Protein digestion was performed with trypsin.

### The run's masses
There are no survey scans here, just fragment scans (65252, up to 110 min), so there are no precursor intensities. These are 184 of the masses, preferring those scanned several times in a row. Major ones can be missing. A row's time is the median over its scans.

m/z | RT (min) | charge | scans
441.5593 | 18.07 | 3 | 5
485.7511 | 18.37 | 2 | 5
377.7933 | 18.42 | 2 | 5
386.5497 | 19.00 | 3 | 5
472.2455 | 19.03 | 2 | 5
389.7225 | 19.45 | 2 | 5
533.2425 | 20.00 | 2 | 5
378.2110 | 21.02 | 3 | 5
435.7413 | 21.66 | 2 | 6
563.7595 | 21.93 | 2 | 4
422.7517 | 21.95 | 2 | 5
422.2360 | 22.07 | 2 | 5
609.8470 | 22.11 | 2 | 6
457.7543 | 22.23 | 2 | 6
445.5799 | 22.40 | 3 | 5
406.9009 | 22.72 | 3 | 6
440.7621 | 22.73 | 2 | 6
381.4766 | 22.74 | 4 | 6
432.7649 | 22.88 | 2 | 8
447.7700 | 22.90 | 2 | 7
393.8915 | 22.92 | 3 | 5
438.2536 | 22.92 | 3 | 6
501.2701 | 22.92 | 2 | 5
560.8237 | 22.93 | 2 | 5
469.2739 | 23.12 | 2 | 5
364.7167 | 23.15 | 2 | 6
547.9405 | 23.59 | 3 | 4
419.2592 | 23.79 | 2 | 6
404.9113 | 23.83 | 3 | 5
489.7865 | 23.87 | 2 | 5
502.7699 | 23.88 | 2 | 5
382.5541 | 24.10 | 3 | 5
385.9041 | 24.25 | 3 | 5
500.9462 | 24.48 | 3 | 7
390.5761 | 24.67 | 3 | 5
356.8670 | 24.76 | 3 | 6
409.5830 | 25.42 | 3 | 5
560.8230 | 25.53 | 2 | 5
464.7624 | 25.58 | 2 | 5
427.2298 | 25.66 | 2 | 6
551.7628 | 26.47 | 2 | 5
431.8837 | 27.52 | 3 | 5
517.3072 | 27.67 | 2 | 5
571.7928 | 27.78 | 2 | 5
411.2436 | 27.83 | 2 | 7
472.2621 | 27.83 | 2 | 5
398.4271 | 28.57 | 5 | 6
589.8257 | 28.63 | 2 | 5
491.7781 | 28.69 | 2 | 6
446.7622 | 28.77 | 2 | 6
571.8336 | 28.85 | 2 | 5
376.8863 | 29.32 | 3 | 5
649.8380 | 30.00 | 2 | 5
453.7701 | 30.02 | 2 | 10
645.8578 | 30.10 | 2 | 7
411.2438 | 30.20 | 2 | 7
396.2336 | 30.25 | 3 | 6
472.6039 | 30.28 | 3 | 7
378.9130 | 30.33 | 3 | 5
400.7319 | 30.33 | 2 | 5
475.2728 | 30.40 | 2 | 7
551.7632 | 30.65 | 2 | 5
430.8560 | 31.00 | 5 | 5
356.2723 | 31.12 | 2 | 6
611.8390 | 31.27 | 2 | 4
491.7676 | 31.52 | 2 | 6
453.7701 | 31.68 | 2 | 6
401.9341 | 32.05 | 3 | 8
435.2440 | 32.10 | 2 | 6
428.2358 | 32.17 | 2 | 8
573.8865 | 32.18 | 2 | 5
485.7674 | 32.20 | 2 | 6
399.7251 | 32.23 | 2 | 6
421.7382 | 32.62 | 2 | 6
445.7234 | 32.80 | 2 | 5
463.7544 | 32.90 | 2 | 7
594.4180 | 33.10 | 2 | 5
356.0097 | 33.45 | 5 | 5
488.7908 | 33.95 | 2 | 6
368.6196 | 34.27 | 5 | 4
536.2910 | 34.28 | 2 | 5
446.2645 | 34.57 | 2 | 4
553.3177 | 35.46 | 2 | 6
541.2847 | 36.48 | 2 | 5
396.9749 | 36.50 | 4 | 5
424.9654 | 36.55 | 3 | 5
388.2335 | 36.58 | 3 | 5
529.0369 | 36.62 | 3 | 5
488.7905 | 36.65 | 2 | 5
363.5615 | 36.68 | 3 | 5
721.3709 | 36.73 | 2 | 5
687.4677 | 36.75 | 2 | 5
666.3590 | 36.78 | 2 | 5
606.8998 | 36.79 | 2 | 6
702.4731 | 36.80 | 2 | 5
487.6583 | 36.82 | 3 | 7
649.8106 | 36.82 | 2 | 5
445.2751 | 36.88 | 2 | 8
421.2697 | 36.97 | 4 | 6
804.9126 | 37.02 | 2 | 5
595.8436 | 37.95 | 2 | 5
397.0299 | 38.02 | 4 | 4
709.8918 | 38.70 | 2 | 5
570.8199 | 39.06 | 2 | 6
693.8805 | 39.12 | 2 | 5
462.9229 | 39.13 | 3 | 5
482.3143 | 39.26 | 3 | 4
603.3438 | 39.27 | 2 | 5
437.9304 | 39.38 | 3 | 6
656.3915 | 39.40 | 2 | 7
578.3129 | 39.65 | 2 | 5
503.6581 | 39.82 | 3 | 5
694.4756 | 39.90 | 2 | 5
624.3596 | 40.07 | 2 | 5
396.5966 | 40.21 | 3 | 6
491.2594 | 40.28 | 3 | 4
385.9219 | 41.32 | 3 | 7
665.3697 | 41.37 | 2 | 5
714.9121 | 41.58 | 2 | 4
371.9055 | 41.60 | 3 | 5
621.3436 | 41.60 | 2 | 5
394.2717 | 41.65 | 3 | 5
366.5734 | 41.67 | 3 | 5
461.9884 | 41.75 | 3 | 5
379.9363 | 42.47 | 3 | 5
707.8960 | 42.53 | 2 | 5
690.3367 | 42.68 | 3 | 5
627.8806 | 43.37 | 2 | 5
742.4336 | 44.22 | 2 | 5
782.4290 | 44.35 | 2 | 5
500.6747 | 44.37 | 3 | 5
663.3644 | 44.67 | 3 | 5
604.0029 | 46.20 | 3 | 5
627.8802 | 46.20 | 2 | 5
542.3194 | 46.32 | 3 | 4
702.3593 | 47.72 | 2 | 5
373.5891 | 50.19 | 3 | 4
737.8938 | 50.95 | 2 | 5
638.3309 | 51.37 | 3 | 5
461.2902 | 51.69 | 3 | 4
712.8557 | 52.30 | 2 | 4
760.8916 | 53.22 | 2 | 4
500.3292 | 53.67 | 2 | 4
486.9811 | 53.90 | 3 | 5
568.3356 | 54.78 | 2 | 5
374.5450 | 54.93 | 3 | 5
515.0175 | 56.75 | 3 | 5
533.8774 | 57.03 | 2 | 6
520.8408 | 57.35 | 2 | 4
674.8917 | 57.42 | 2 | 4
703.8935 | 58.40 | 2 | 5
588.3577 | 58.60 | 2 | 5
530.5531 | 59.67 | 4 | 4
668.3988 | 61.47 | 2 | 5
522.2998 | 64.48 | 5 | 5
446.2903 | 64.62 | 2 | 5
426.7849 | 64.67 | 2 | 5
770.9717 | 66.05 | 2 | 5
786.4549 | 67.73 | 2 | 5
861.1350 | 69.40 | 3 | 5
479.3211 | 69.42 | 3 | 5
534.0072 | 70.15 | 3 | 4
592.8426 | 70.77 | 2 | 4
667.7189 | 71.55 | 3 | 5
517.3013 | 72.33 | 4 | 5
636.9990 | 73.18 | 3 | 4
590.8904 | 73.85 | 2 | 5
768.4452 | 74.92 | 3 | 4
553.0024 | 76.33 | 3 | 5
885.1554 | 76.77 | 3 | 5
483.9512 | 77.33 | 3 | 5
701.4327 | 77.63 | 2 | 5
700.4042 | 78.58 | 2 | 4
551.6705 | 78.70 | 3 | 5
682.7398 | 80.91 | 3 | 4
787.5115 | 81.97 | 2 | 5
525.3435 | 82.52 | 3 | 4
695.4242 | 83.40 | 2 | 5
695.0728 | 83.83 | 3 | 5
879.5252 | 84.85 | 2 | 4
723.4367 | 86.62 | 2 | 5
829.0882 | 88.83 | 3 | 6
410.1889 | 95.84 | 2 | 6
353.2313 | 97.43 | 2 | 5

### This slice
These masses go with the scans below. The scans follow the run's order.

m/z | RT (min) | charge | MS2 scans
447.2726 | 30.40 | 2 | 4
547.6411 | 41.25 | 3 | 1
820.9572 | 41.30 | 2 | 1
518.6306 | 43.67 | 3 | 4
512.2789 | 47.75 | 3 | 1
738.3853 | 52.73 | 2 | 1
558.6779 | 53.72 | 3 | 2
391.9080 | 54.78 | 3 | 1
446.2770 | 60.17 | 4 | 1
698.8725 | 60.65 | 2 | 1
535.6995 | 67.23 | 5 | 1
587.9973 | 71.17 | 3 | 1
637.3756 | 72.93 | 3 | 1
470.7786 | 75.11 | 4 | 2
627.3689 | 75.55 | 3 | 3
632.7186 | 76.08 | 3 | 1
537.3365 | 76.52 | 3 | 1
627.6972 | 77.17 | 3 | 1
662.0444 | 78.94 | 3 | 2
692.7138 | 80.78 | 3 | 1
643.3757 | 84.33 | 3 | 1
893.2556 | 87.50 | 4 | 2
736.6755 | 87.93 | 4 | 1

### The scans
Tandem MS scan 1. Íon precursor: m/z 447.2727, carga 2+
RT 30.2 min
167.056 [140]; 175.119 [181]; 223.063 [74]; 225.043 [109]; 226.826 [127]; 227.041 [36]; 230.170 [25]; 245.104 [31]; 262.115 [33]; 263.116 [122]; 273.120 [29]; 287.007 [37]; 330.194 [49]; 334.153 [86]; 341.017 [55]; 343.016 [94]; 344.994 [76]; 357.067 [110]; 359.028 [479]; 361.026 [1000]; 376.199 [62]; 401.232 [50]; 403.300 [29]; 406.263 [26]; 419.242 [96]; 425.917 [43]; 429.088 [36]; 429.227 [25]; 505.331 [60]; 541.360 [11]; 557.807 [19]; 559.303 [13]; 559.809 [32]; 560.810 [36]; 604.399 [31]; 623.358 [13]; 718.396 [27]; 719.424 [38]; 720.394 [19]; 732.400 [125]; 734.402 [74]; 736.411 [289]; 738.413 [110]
Fragment matches: no assignments
Best hit: no reliable match

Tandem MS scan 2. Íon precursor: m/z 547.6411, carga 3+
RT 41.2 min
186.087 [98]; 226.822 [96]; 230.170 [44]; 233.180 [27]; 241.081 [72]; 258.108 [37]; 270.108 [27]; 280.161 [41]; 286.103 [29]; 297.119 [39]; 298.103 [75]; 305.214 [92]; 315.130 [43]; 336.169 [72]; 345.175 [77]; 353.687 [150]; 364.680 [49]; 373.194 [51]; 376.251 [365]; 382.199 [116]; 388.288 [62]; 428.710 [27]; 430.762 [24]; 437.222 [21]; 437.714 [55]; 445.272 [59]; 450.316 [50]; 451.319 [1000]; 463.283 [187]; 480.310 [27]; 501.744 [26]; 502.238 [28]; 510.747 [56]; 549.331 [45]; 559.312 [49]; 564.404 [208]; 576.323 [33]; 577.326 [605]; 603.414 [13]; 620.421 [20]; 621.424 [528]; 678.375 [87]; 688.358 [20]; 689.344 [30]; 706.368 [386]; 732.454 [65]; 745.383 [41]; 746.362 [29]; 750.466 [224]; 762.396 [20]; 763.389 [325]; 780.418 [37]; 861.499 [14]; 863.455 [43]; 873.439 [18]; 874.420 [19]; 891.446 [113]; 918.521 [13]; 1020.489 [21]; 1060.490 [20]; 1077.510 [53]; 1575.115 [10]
Fragment matches:
| m/z | ion |
|---|---|
| 186.087 | int GQ |
| 258.108 | int QE |
| 297.119 | int EGQ-H2O |
| 305.214 | cleaved tag |
| 315.130 | int EGQ |
| 376.251 | b1 |
| 430.762 | y5-H2O²⁺ |
| 445.272 | b2-H2O |
| 451.319 | y1 |
| 463.283 | b2 |
| 549.331 | a3 |
| 559.312 | b3-H2O |
| 564.404 | y2 |
| 577.326 | b3 |
| 603.414 | y3-H2O |
| 621.424 | y3 |
| 678.375 | a4 |
| 688.358 | b4-H2O |
| 689.344 | b4-NH3 |
| 706.368 | b4 |
| 732.454 | y4-H2O |
| 745.383 | b5-H2O |
| 746.362 | b5-NH3 |
| 750.466 | y4 |
| 763.389 | b5 |
| 861.499 | y5-NH3 |
| 863.455 | a6 |
| 873.439 | b6-H2O |
| 874.420 | b6-NH3 |
| 891.446 | b6 |
| 918.521 | y6-NH3 |
| 1020.489 | b7 |
| 1060.490 | b8-NH3 |
| 1077.510 | b8 |
Best hit: (+304.21)-ASNEGQEGLK(+304.21)
Certainty: 99%
Runners-up: -

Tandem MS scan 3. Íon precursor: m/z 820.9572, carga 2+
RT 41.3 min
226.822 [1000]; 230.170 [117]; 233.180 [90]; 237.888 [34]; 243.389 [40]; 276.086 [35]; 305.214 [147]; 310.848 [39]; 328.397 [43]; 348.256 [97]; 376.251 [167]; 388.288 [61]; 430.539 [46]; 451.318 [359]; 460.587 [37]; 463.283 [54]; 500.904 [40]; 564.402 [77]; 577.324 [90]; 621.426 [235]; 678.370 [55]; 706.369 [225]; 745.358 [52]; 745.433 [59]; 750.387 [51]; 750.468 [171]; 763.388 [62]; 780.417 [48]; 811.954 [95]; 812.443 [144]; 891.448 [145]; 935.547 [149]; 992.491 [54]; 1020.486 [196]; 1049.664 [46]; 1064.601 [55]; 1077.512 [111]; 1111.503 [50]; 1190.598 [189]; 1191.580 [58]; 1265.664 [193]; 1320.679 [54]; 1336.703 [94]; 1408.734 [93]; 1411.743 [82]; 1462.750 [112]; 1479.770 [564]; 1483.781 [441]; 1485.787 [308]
Same neutral mass as scan 2, in a different charge state and at about the same time. Recurring here: scan 2's b5, b6, b7, b8, y1, y2, y3 and y4.
Fragment matches:
| m/z | ion |
|---|---|
| 305.214 | cleaved tag |
| 348.256 | a1 |
| 376.251 | b1 |
| 451.318 | y1 |
| 463.283 | b2 |
| 564.402 | y2 |
| 577.324 | b3 |
| 621.426 | y3 |
| 678.370 | a4 |
| 706.369 | b4 |
| 750.468 | y4 |
| 763.388 | b5 |
| 811.954 | parent-H2O²⁺ |
| 812.443 | parent-NH3²⁺ |
| 891.448 | b6 |
| 935.547 | y6 |
| 992.491 | a7 |
| 1020.486 | b7 |
| 1077.512 | b8 |
| 1190.598 | b9 |
| 1265.664 | y9 |
Best hit: (+304.21)-ASNEGQEGLK(+304.21)
Certainty: 99%
Runners-up: -

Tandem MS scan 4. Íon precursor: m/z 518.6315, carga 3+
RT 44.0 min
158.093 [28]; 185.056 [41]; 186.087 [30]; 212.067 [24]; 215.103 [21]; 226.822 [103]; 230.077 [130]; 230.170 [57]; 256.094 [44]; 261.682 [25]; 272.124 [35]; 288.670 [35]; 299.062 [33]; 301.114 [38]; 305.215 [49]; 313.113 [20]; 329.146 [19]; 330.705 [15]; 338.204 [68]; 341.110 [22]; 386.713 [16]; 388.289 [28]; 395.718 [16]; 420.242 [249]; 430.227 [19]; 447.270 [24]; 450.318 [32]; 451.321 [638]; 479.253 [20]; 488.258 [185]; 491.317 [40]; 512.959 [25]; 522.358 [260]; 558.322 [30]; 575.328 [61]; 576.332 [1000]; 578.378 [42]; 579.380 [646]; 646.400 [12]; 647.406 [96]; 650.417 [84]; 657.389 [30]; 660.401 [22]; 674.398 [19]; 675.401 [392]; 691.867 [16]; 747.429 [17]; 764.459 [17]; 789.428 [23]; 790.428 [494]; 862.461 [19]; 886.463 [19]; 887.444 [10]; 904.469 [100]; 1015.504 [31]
Fragment matches:
| m/z | ion |
|---|---|
| 158.093 | int NA-CO |
| 186.087 | int NA |
| 215.103 | int VD |
| 230.077 | int DN |
| 261.682 | y2²⁺ |
| 272.124 | int GVD |
| 301.114 | int DNA |
| 305.215 | cleaved tag |
| 329.146 | int VDN |
| 420.242 | b1 |
| 451.321 | y1 |
| 491.317 | a2 |
| 512.959 | parent-NH3³⁺ |
| 522.358 | y2 |
| 558.322 | b3-H2O |
| 576.332 | b3 |
| 579.380 | y3 |
| 647.406 | a4 |
| 650.417 | y4 |
| 657.389 | b4-H2O |
| 675.401 | b4 |
| 747.429 | y5-NH3 |
| 764.459 | y5 |
| 790.428 | b5 |
| 862.461 | y6-NH3 |
| 886.463 | b6-H2O |
| 887.444 | b6-NH3 |
| 904.469 | b6 |
| 1015.504 | b8-NH3 |
Best hit: (+304.21)-DVGVDNAGAK(+304.21)
Certainty: 99%
Runners-up: -

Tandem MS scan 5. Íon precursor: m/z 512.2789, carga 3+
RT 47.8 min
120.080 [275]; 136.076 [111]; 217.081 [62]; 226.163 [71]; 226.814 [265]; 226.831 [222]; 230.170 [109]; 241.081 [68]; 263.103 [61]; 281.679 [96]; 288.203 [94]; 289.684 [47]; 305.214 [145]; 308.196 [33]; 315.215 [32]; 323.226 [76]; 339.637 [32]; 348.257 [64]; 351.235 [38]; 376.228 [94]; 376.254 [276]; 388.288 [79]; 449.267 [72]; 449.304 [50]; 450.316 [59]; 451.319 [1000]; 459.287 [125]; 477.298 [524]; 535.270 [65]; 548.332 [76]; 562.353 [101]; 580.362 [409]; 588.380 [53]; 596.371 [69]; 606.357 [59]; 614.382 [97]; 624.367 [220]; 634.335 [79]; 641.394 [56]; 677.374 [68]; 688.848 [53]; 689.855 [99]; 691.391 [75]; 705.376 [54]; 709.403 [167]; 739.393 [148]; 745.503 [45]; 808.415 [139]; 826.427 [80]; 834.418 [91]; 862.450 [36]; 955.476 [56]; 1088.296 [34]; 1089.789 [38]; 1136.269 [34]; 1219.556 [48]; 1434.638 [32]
Fragment matches:
| m/z | ion |
|---|---|
| 120.080 | imm. F |
| 217.081 | int SE |
| 226.163 | y1²⁺ |
| 263.103 | int FN(+0.98) |
| 281.679 | y2-H2O²⁺ |
| 305.214 | cleaved tag |
| 348.257 | a1 |
| 376.254 | b1 |
| 449.304 | a2 |
| 451.319 | y1 |
| 459.287 | b2-H2O |
| 477.298 | b2 |
| 562.353 | y2-H2O |
| 580.362 | y2 |
| 596.371 | a3 |
| 606.357 | b3-H2O |
| 624.367 | b3 |
| 691.391 | y3-H2O |
| 709.403 | y3 |
| 739.393 | b4 |
| 808.415 | b5-H2O |
| 826.427 | b5 |
| 955.476 | b6 |
Best hit: (+304.21)-ATFN(+0.98)SEEK(+304.21)
Certainty: 99%
Runners-up: -

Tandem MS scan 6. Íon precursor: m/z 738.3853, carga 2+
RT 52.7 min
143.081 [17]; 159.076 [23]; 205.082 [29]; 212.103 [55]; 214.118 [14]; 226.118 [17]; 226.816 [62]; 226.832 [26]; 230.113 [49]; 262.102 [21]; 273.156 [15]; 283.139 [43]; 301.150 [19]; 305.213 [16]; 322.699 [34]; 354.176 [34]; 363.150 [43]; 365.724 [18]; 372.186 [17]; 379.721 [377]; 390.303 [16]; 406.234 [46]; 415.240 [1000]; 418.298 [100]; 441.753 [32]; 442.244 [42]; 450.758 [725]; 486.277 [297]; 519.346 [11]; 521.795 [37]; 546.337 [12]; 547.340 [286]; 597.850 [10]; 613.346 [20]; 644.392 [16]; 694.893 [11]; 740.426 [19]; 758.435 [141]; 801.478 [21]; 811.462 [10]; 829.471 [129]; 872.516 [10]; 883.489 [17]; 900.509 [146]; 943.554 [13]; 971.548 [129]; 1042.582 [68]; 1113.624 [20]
Fragment matches:
| m/z | ion |
|---|---|
| 205.082 | y2 |
| 212.103 | int ATG-H2O |
| 214.118 | int AAA |
| 230.113 | int ATG |
| 262.102 | y3 |
| 283.139 | int PNA |
| 301.150 | int AATG |
| 305.213 | cleaved tag |
| 354.176 | int PNAA |
| 363.150 | y4 |
| 390.303 | a1 |
| 418.298 | b1 |
| 519.346 | a2 |
| 547.340 | b2 |
| 644.392 | b3 |
| 740.426 | b4-H2O |
| 758.435 | b4 |
| 801.478 | a5 |
| 811.462 | b5-H2O |
| 829.471 | b5 |
| 872.516 | a6 |
| 883.489 | b6-NH3 |
| 900.509 | b6 |
| 943.554 | a7 |
| 971.548 | b7 |
| 1042.582 | b8 |
| 1113.624 | b9 |
Best hit: (+304.21)-IEPNAAAAATGAN(+0.98)
Certainty: 99%
Runners-up: -

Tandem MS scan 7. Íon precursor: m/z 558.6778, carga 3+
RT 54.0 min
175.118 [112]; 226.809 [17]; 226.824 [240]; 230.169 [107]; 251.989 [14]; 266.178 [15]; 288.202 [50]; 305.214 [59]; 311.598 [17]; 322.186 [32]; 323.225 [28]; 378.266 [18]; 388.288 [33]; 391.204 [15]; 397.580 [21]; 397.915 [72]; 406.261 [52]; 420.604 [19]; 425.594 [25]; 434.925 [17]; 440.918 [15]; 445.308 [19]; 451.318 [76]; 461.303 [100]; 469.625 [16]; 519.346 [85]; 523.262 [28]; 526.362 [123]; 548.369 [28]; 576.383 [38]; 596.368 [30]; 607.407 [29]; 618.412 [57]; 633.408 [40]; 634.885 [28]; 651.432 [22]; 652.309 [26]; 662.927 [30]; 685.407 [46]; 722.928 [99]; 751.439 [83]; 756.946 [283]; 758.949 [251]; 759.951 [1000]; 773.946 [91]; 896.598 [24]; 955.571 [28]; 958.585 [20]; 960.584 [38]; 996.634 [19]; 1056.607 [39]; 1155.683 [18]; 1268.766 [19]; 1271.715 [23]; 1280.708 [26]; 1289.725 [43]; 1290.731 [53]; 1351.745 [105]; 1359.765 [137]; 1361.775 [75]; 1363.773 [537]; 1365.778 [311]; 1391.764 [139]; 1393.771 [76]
Fragment matches:
| m/z | ion |
|---|---|
| 175.118 | y1 |
| 305.214 | cleaved tag |
| 322.186 | y2 |
| 378.266 | a1 |
| 391.204 | y3-H2O |
| 406.261 | b1 |
| 519.346 | b2 |
| 523.262 | y4 |
| 576.383 | b5²⁺ |
| 618.412 | b3 |
| 633.408 | b6²⁺ |
| 634.885 | y8²⁺ |
| 955.571 | y5 |
| 1056.607 | y6 |
| 1155.683 | y7 |
| 1268.766 | y8 |
Best hit: (+304.21)-TLVTK(+304.21)NSFR
Certainty: 90%
Runners-up: -

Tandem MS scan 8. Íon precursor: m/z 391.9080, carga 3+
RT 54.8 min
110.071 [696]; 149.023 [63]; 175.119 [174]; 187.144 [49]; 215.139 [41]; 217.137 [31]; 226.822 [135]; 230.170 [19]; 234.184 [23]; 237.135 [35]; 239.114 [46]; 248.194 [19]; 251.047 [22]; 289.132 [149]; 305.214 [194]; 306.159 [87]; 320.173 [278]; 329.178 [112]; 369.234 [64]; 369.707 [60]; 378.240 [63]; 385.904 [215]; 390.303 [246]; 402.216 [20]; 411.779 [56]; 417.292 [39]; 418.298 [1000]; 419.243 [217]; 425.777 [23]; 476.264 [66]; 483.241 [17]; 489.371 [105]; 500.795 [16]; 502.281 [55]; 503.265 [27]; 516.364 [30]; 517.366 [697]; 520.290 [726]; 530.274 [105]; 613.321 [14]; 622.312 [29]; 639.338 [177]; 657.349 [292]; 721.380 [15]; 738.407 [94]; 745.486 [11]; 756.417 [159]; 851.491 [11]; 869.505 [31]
Fragment matches:
| m/z | ion |
|---|---|
| 110.071 | imm. H |
| 175.119 | y1 |
| 187.144 | int TL-CO |
| 215.139 | int TL |
| 237.135 | int VH |
| 239.114 | int HT |
| 289.132 | y2-NH3 |
| 305.214 | cleaved tag |
| 306.159 | y2 |
| 320.173 | y5-H2O²⁺ |
| 329.178 | y5²⁺ |
| 369.234 | b4-H2O²⁺ |
| 369.707 | y6-H2O²⁺ |
| 378.240 | b4²⁺ |
| 385.904 | parent-H2O³⁺ |
| 390.303 | a1 |
| 402.216 | y3-NH3 |
| 418.298 | b1 |
| 419.243 | y3 |
| 425.777 | b5-H2O²⁺ |
| 483.241 | int HTLM |
| 489.371 | a2 |
| 502.281 | y4-H2O |
| 503.265 | y4-NH3 |
| 517.366 | b2 |
| 520.290 | y4 |
| 639.338 | y5-H2O |
| 657.349 | y5 |
| 738.407 | y6-H2O |
| 756.417 | y6 |
Best hit: (+304.21)-LVHTLMR
Certainty: 99%
Runners-up: -

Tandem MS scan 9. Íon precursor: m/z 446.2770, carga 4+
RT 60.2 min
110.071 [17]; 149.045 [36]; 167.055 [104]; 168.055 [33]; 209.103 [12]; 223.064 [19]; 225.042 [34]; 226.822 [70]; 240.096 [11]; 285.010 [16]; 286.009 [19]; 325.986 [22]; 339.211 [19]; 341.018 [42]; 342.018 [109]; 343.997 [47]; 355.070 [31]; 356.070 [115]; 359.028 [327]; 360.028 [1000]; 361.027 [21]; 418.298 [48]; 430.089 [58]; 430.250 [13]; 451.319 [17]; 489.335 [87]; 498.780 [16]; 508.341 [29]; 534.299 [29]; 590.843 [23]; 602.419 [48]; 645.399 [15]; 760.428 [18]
Fragment matches:
| m/z | ion |
|---|---|
| 418.298 | b1 |
| 451.319 | y1 |
| 489.335 | b2 |
| 534.299 | y7²⁺ |
| 590.843 | y8²⁺ |
| 602.419 | b3 |
Best hit: (+304.21)-IAILESAISEK(+304.21)
Certainty: 75%
Runners-up: -

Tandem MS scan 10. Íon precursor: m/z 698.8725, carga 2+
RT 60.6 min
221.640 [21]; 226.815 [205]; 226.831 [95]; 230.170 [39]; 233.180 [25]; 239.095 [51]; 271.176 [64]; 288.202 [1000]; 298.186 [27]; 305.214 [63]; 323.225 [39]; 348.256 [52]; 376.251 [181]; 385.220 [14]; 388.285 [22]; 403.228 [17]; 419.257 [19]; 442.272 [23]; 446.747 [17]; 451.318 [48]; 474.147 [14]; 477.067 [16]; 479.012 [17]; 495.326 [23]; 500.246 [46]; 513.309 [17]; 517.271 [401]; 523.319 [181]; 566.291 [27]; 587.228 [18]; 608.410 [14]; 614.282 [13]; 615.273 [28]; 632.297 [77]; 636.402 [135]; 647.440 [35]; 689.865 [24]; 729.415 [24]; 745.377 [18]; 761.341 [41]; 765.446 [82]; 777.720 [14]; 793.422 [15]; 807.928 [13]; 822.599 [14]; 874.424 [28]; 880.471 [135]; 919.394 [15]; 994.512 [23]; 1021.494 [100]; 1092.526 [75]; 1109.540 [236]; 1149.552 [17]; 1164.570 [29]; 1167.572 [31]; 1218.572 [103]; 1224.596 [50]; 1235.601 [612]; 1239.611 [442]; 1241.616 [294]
Fragment matches:
| m/z | ion |
|---|---|
| 271.176 | y2-NH3 |
| 288.202 | y2 |
| 305.214 | cleaved tag |
| 348.256 | a1 |
| 376.251 | b1 |
| 385.220 | y3-H2O |
| 403.228 | y3 |
| 474.147 | int EDND |
| 495.326 | a2 |
| 500.246 | y4-NH3 |
| 517.271 | y4 |
| 523.319 | b2 |
| 608.410 | a3 |
| 614.282 | y5-H2O |
| 615.273 | y5-NH3 |
| 632.297 | y5 |
| 636.402 | b3 |
| 689.865 | parent-H2O²⁺ |
| 761.341 | y6 |
| 765.446 | b4 |
| 874.424 | y7 |
| 880.471 | b5 |
| 994.512 | b6 |
| 1021.494 | y8 |
| 1109.540 | b7 |
Best hit: (+304.21)-AFIEDNDLR
Certainty: 99%
Runners-up: -

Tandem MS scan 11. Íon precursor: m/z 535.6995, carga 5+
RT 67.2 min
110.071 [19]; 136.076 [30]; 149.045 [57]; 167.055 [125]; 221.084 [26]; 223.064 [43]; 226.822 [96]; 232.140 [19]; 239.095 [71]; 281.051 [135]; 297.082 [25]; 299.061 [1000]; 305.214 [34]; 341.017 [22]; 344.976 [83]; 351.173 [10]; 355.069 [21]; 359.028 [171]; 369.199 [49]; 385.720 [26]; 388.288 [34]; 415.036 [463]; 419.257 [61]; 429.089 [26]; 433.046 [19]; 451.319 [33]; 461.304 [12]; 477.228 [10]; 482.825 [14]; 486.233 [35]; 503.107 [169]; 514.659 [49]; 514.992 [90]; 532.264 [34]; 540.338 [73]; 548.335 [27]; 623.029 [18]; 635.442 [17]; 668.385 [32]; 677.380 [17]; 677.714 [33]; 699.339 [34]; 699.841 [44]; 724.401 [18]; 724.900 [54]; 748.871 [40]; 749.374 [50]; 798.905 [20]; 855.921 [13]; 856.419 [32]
Fragment matches:
| m/z | ion |
|---|---|
| 110.071 | imm. H |
| 136.076 | imm. Y |
| 232.140 | y2 |
| 305.214 | cleaved tag |
| 369.199 | y3 |
| 419.257 | b1 |
| 482.825 | b3²⁺ |
| 532.264 | y4 |
| 540.338 | b4²⁺ |
| 623.029 | b11³⁺ |
| 677.380 | b12³⁺ |
| 677.714 | b12³⁺ isotope |
| 699.339 | y11²⁺ |
| 699.841 | y11²⁺ isotope |
| 748.871 | y12²⁺ |
| 749.374 | y12²⁺ isotope |
| 855.921 | y14²⁺ |
Best hit: (+304.21)-NIK(+304.21)DVVFDRNGYLYHGR
Certainty: 90%
Runners-up: -

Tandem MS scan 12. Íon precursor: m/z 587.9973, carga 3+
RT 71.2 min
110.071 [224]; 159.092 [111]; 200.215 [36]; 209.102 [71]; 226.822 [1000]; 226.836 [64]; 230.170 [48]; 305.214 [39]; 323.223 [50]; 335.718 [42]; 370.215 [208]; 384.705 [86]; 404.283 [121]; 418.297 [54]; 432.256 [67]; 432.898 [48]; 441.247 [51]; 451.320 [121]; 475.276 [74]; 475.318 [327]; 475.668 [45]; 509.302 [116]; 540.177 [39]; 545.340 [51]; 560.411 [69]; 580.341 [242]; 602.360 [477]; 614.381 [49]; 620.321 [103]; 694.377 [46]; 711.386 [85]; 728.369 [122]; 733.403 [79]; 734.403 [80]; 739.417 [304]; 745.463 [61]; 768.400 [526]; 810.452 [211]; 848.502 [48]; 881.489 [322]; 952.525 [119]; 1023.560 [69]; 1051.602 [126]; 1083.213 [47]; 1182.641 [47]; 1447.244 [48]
Fragment matches:
| m/z | ion |
|---|---|
| 110.071 | imm. H |
| 209.102 | int AH |
| 305.214 | cleaved tag |
| 370.215 | y7²⁺ |
| 432.256 | y4 |
| 441.247 | y9²⁺ |
| 509.302 | b2 |
| 545.340 | y5 |
| 580.341 | b3 |
| 602.360 | y6 |
| 694.377 | b12²⁺ |
| 711.386 | b4 |
| 739.417 | y7 |
| 768.400 | b5 |
| 810.452 | y8 |
| 881.489 | b6 |
| 952.525 | b7 |
| 1023.560 | b8 |
| 1051.602 | y11 |
| 1182.641 | y12 |
Best hit: (+304.21)-GFAMGLAAHGLGTVR
Certainty: 99%
Runners-up: -

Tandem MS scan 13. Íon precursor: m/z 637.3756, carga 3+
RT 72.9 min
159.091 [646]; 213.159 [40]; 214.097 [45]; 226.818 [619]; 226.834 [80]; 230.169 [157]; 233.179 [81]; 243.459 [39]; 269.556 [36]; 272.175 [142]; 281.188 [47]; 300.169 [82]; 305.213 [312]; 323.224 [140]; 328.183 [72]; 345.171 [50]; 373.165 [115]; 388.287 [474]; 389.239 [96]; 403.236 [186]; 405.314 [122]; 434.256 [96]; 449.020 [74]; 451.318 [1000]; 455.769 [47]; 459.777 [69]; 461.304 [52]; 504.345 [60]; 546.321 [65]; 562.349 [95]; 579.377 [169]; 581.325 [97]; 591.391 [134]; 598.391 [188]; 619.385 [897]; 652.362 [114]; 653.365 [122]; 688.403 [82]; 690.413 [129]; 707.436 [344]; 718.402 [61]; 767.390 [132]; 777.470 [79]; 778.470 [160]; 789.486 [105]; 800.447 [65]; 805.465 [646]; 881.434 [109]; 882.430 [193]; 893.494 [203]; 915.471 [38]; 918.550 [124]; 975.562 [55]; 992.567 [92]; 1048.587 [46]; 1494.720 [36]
Fragment matches:
| m/z | ion |
|---|---|
| 159.091 | imm. W |
| 213.159 | int IV |
| 272.175 | int WI-CO |
| 300.169 | int WI |
| 305.213 | cleaved tag |
| 328.183 | int IVD |
| 345.171 | int WW-CO |
| 373.165 | int WW |
| 403.236 | b3²⁺ |
| 405.314 | a1 |
| 451.318 | y1 |
| 459.777 | b4²⁺ |
| 562.349 | y2-NH3 |
| 579.377 | y2 |
| 591.391 | a2 |
| 619.385 | b2 |
| 690.413 | y4-NH3 |
| 707.436 | y4 |
| 777.470 | a3 |
| 778.470 | y5 |
| 805.465 | b3 |
| 893.494 | y6 |
| 918.550 | b4 |
| 992.567 | y7 |
Best hit: K(+304.21)WWIVDAAGQK(+304.21)
Certainty: 95%
Runners-up: -

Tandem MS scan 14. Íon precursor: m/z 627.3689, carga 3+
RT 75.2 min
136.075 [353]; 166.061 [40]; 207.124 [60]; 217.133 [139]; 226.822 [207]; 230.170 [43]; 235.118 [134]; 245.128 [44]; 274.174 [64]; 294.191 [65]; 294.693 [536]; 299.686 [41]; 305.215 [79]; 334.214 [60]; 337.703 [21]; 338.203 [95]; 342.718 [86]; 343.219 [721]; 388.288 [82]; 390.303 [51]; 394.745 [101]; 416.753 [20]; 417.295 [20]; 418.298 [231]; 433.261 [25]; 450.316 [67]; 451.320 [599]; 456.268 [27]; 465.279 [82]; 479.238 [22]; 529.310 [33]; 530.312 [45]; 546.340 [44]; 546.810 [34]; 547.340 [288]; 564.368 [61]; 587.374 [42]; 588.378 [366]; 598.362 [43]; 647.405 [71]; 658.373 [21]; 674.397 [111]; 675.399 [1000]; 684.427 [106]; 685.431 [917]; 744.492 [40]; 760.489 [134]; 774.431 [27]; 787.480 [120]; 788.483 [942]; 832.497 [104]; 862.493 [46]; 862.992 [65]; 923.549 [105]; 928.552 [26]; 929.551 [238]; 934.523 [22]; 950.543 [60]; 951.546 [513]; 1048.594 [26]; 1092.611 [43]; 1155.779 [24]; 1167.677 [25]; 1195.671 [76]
Fragment matches:
| m/z | ion |
|---|---|
| 136.075 | imm. Y |
| 207.124 | int PH-CO |
| 217.133 | int PF-CO |
| 235.118 | int PH |
| 245.128 | int PF |
| 294.693 | y2²⁺ |
| 305.215 | cleaved tag |
| 343.219 | y3²⁺ |
| 390.303 | a1 |
| 416.753 | y4²⁺ |
| 418.298 | b1 |
| 451.320 | y1 |
| 465.279 | y5²⁺ |
| 479.238 | int PFPH |
| 546.810 | y6²⁺ |
| 547.340 | b2 |
| 588.378 | y2 |
| 647.405 | a3 |
| 658.373 | b3-NH3 |
| 675.399 | b3 |
| 685.431 | y3 |
| 760.489 | a4 |
| 788.483 | b4 |
| 832.497 | y4 |
| 923.549 | a5 |
| 929.551 | y5 |
| 934.523 | b5-NH3 |
| 951.546 | b5 |
| 1048.594 | b6 |
| 1092.611 | y6 |
| 1167.677 | a7 |
| 1195.671 | b7 |
Best hit: (+304.21)-IEQLYPFPHK(+304.21)
Certainty: 99%
Runners-up: -

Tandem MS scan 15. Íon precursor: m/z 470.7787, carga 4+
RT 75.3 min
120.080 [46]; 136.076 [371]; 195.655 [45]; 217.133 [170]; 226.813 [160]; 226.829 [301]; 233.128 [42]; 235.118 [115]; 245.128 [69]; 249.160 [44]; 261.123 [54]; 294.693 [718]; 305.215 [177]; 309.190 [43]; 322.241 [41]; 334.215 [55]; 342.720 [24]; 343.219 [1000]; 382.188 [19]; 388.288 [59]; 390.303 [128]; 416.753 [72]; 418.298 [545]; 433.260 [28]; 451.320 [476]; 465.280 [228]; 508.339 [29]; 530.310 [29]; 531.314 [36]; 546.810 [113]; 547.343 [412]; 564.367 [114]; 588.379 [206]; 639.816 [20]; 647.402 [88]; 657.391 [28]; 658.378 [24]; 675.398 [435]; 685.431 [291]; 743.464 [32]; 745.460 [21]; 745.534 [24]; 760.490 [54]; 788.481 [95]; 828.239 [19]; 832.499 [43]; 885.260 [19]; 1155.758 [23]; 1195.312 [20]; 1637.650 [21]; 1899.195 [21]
Same neutral mass as scan 14, in a different charge state and at about the same time. Shared peaks include scan 14's y2, y2²⁺, y3, y3²⁺, y4, y4²⁺, y5²⁺ and y6²⁺.
Fragment matches:
| m/z | ion |
|---|---|
| 120.080 | imm. F |
| 136.076 | imm. Y |
| 217.133 | int PF-CO |
| 233.128 | int YP-CO |
| 235.118 | int PH |
| 245.128 | int PF |
| 261.123 | int YP |
| 294.693 | y2²⁺ |
| 305.215 | cleaved tag |
| 343.219 | y3²⁺ |
| 382.188 | int FPH |
| 390.303 | a1 |
| 416.753 | y4²⁺ |
| 418.298 | b1 |
| 451.320 | y1 |
| 465.280 | y5²⁺ |
| 546.810 | y6²⁺ |
| 547.343 | b2 |
| 588.379 | y2 |
| 647.402 | a3 |
| 657.391 | b3-H2O |
| 658.378 | b3-NH3 |
| 675.398 | b3 |
| 685.431 | y3 |
| 760.490 | a4 |
| 788.481 | b4 |
| 832.499 | y4 |
Best hit: (+304.21)-IEQLYPFPHK(+304.21)
Certainty: 99%
Runners-up: -

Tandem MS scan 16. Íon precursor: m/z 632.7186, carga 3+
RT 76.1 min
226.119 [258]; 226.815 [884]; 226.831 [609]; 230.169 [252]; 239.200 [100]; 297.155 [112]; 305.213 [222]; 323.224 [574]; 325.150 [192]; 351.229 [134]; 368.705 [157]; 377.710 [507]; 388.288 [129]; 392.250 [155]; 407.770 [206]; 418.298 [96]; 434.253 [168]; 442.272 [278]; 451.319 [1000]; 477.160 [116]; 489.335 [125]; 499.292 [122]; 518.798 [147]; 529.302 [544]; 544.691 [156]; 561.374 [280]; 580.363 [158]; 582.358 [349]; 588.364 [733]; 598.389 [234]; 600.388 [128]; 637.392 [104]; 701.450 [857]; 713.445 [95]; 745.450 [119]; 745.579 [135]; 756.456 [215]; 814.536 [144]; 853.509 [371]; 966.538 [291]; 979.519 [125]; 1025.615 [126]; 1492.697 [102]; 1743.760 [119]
Fragment matches:
| m/z | ion |
|---|---|
| 305.213 | cleaved tag |
| 392.250 | b1 |
| 451.319 | y1 |
| 588.364 | b3 |
| 598.389 | y2 |
| 701.450 | b4 |
| 756.456 | y4 |
| 814.536 | b5 |
| 853.509 | y5 |
Best hit: (+304.21)-SPVILAGTPGTFK(+304.21)
Certainty: 99%
Runners-up: -

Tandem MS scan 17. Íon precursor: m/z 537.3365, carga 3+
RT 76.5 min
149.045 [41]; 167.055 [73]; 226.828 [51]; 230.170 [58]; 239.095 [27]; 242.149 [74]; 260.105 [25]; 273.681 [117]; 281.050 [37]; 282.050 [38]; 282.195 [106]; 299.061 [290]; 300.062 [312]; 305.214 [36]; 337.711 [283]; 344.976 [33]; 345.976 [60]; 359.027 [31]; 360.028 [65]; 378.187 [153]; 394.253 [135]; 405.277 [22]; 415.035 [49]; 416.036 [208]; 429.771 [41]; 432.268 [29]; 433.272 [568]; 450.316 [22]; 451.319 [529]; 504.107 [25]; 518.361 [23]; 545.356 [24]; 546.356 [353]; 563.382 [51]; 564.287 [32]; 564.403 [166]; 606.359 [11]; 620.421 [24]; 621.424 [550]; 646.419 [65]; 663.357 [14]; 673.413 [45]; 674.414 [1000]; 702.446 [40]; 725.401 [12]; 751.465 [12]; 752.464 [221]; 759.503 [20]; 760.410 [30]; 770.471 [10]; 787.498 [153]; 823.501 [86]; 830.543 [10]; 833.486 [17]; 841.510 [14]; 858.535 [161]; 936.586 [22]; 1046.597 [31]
Fragment matches:
| m/z | ion |
|---|---|
| 242.149 | int LQ |
| 260.105 | int AMG |
| 305.214 | cleaved tag |
| 405.277 | a1 |
| 433.272 | b1 |
| 451.319 | y1 |
| 518.361 | a2 |
| 546.356 | b2 |
| 564.403 | y2 |
| 621.424 | y3 |
| 646.419 | a3 |
| 674.414 | b3 |
| 752.464 | y4 |
| 759.503 | a4 |
| 770.471 | b4-NH3 |
| 787.498 | b4 |
| 823.501 | y5 |
| 830.543 | a5 |
| 841.510 | b5-NH3 |
| 858.535 | b5 |
| 936.586 | y6 |
| 1046.597 | b7 |
Best hit: (+304.21)-QLQIAMGLK(+304.21)
Certainty: 99%
Runners-up: -

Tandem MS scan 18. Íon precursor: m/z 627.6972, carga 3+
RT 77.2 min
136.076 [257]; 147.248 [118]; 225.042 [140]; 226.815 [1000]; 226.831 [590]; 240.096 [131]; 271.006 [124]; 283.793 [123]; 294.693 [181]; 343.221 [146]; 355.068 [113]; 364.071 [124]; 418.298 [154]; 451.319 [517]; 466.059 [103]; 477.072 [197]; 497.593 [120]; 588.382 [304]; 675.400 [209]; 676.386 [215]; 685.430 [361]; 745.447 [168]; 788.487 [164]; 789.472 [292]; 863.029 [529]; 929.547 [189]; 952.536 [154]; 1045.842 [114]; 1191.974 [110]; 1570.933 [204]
Against scan 15, the neutral mass is about 0.98 Da heavier. Shared peaks include scan 15's b1, y1, y2, y2²⁺, y3 and y3²⁺. Shifted by that mass: scan 15's b3 to 676.386, b4 to 789.472.
Fragment matches:
| m/z | ion |
|---|---|
| 136.076 | imm. Y |
| 294.693 | y2²⁺ |
| 343.221 | y3²⁺ |
| 418.298 | b1 |
| 451.319 | y1 |
| 588.382 | y2 |
| 676.386 | b3 |
| 685.430 | y3 |
| 789.472 | b4 |
| 929.547 | y5 |
| 952.536 | b5 |
Best hit: (+304.21)-IEQ(+0.98)LYPFPHK(+304.21)
Certainty: 95%
Runners-up: -

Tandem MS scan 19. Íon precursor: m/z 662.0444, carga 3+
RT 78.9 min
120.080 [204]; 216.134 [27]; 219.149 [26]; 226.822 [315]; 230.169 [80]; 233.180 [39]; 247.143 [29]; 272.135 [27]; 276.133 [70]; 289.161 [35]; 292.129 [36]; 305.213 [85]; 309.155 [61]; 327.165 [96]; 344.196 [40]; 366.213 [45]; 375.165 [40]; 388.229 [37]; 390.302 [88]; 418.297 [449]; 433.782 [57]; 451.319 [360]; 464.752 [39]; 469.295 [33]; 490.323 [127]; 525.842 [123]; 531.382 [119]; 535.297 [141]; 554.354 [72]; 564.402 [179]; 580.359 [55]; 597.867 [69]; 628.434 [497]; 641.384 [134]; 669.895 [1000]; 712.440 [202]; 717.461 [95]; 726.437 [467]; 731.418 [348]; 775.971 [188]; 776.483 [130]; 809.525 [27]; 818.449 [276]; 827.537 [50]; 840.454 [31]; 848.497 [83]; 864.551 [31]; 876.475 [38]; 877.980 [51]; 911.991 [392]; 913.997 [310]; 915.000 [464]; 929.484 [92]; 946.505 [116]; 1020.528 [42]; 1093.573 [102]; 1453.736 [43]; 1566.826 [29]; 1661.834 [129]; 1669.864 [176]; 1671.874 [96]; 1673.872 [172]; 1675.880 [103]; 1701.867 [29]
Fragment matches:
| m/z | ion |
|---|---|
| 305.213 | cleaved tag |
| 390.302 | a1 |
| 418.297 | b1 |
| 451.319 | y1 |
| 531.382 | b2 |
| 580.359 | y2 |
| 717.461 | b3 |
| 848.497 | b4 |
| 1020.528 | y6-NH3 |
| 1453.736 | y9 |
| 1566.826 | y10 |
Best hit: (+304.21)-LIWMVGERDEK(+304.21)
Certainty: 90%
Runners-up: -
Another precursor seems to contribute: (+304.21)-K(+304.21)ELAGSSGLVFQSPVFVNR (4+), giving y2 289.161, y3 388.229, y4 535.297, y6 731.418, y7 818.449, y8 946.505, y9 1093.573

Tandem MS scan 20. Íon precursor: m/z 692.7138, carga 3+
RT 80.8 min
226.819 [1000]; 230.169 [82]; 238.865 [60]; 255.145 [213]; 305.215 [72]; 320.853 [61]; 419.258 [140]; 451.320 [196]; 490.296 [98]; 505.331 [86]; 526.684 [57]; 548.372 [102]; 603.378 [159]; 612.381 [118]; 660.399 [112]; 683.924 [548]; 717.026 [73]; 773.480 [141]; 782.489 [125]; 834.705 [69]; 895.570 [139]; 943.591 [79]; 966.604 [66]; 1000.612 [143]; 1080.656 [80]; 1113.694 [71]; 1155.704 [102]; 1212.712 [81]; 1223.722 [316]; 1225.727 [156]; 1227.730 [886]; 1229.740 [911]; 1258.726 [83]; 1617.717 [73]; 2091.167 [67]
Fragment matches: no assignments
Best hit: unidentified

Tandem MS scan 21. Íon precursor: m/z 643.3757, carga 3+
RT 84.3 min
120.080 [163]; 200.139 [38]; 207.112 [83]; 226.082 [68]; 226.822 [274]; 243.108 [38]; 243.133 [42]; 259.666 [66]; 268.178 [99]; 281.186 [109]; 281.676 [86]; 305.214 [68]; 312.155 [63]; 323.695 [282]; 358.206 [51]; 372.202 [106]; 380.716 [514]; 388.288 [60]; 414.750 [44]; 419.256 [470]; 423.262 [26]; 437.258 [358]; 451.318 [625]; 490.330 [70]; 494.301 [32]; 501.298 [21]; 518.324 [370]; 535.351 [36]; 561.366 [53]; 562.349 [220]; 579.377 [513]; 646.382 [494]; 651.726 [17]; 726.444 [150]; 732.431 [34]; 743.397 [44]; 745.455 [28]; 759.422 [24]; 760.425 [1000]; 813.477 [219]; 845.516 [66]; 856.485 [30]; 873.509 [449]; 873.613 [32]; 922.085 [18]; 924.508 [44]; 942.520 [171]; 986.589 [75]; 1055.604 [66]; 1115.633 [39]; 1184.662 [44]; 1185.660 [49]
Fragment matches:
| m/z | ion |
|---|---|
| 120.080 | imm. F |
| 243.108 | int QN |
| 243.133 | int LE |
| 281.676 | y2-NH3²⁺ |
| 305.214 | cleaved tag |
| 419.256 | b1 |
| 451.318 | y1 |
| 490.330 | a2 |
| 501.298 | b2-NH3 |
| 518.324 | b2 |
| 561.366 | y2-H2O |
| 562.349 | y2-NH3 |
| 579.377 | y2 |
| 646.382 | b3 |
| 726.444 | y3 |
| 732.431 | a4 |
| 743.397 | b4-NH3 |
| 760.425 | b4 |
| 813.477 | y4 |
| 845.516 | a5 |
| 856.485 | b5-NH3 |
| 873.509 | b5 |
| 924.508 | y5-H2O |
| 942.520 | y5 |
| 986.589 | b6 |
| 1055.604 | y6 |
| 1115.633 | b7 |
| 1184.662 | b8-H2O |
| 1185.660 | b8-H2O isotope |
Best hit: (+304.21)-NVQNLLESFQK(+304.21)
Certainty: 99%
Runners-up: -

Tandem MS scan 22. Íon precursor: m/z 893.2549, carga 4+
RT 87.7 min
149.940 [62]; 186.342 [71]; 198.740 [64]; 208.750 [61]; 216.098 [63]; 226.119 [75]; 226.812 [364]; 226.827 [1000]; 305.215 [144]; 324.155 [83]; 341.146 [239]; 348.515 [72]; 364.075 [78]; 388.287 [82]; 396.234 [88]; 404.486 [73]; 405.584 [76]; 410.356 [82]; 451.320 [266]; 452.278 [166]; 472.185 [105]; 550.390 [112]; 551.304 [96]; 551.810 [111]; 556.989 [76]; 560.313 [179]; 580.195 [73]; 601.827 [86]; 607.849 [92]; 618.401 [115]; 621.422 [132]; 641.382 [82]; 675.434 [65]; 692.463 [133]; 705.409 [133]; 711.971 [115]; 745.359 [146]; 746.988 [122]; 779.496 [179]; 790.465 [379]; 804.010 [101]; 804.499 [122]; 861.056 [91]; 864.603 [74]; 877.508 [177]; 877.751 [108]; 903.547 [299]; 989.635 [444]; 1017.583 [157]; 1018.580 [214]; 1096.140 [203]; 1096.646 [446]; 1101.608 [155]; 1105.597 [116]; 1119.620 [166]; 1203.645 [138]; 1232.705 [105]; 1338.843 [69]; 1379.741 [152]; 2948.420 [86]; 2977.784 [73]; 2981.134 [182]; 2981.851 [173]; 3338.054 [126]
Fragment matches:
| m/z | ion |
|---|---|
| 305.215 | cleaved tag |
| 341.146 | int PQD |
| 451.320 | y1 |
| 472.185 | int PQDM |
| 550.390 | y2 |
| 621.422 | y3 |
| 675.434 | b4 |
| 692.463 | y4 |
| 746.988 | y9²⁺ |
| 779.496 | y5 |
| 790.465 | b5 |
| 804.010 | y10²⁺ |
| 903.547 | b6 |
| 989.635 | y7 |
| 1018.580 | b7 |
| 1096.140 | y15²⁺ |
| 1096.646 | y15²⁺ isotope |
| 1101.608 | b8-H2O |
| 1119.620 | b8 |
| 1232.705 | b9 |
| 1379.741 | b10 |
Best hit: (+304.21)-LSLGDLDTLM(+15.99)PQDMINAK(+304.21)PISAAVK(+304.21)
Certainty: 98%
Runners-up: -

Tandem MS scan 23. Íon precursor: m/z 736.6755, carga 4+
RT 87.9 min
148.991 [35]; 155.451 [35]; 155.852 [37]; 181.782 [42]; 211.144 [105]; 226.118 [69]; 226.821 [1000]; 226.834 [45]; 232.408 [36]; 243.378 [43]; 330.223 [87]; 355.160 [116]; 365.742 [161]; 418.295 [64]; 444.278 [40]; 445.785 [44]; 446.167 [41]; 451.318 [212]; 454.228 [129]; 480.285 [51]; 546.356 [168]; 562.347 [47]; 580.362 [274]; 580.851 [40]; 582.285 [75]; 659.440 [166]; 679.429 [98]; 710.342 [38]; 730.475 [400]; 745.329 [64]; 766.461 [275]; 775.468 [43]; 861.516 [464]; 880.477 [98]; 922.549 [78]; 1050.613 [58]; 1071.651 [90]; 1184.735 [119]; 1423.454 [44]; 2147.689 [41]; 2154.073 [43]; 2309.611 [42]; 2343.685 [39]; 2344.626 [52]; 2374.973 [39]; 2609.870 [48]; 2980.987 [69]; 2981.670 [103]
Fragment matches:
| m/z | ion |
|---|---|
| 211.144 | int PL |
| 226.118 | int PQ |
| 355.160 | int PQE |
| 418.295 | b1 |
| 451.318 | y1 |
| 454.228 | int PQEV |
| 546.356 | b2 |
| 562.347 | y2-H2O |
| 580.362 | y2 |
| 582.285 | int PQEVQ |
| 659.440 | b3 |
| 679.429 | y3 |
| 710.342 | int PQEVQQ |
| 730.475 | b4 |
| 766.461 | y4 |
| 861.516 | b5 |
| 880.477 | y13²⁺ |
| 922.549 | y6 |
| 1050.613 | y7 |
| 1071.651 | b7 |
| 1184.735 | b8 |
Best hit: (+304.21)-LQLAMPLLPQEVQQQGVSVEK(+304.21)
Certainty: 99%
Runners-up: -

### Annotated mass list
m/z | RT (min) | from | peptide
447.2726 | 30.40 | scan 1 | unknown
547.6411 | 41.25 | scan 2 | (+304.21)-ASNEGQEGLK(+304.21)
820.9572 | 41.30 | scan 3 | (+304.21)-ASNEGQEGLK(+304.21)
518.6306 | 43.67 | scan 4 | (+304.21)-DVGVDNAGAK(+304.21)
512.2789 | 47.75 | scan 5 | (+304.21)-ATFN(+0.98)SEEK(+304.21)
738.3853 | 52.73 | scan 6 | (+304.21)-IEPNAAAAATGAN(+0.98)
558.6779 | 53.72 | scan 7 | (+304.21)-TLVTK(+304.21)NSFR
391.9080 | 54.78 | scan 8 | (+304.21)-LVHTLMR
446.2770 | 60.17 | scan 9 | (+304.21)-IAILESAISEK(+304.21) (uncertain)
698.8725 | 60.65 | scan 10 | (+304.21)-AFIEDNDLR
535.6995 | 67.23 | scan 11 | (+304.21)-NIK(+304.21)DVVFDRNGYLYHGR
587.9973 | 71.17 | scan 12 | (+304.21)-GFAMGLAAHGLGTVR
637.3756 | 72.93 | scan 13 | K(+304.21)WWIVDAAGQK(+304.21)
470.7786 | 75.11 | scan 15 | (+304.21)-IEQLYPFPHK(+304.21)
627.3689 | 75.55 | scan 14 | (+304.21)-IEQLYPFPHK(+304.21)
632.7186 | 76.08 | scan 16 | (+304.21)-SPVILAGTPGTFK(+304.21)
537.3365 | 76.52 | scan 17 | (+304.21)-QLQIAMGLK(+304.21)
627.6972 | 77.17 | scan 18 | (+304.21)-IEQ(+0.98)LYPFPHK(+304.21)
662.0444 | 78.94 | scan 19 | (+304.21)-LIWMVGERDEK(+304.21)
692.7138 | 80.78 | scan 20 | unknown
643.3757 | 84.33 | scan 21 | (+304.21)-NVQNLLESFQK(+304.21)
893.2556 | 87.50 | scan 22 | (+304.21)-LSLGDLDTLM(+15.99)PQDMINAK(+304.21)PISAAVK(+304.21)
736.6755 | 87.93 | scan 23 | (+304.21)-LQLAMPLLPQEVQQQGVSVEK(+304.21)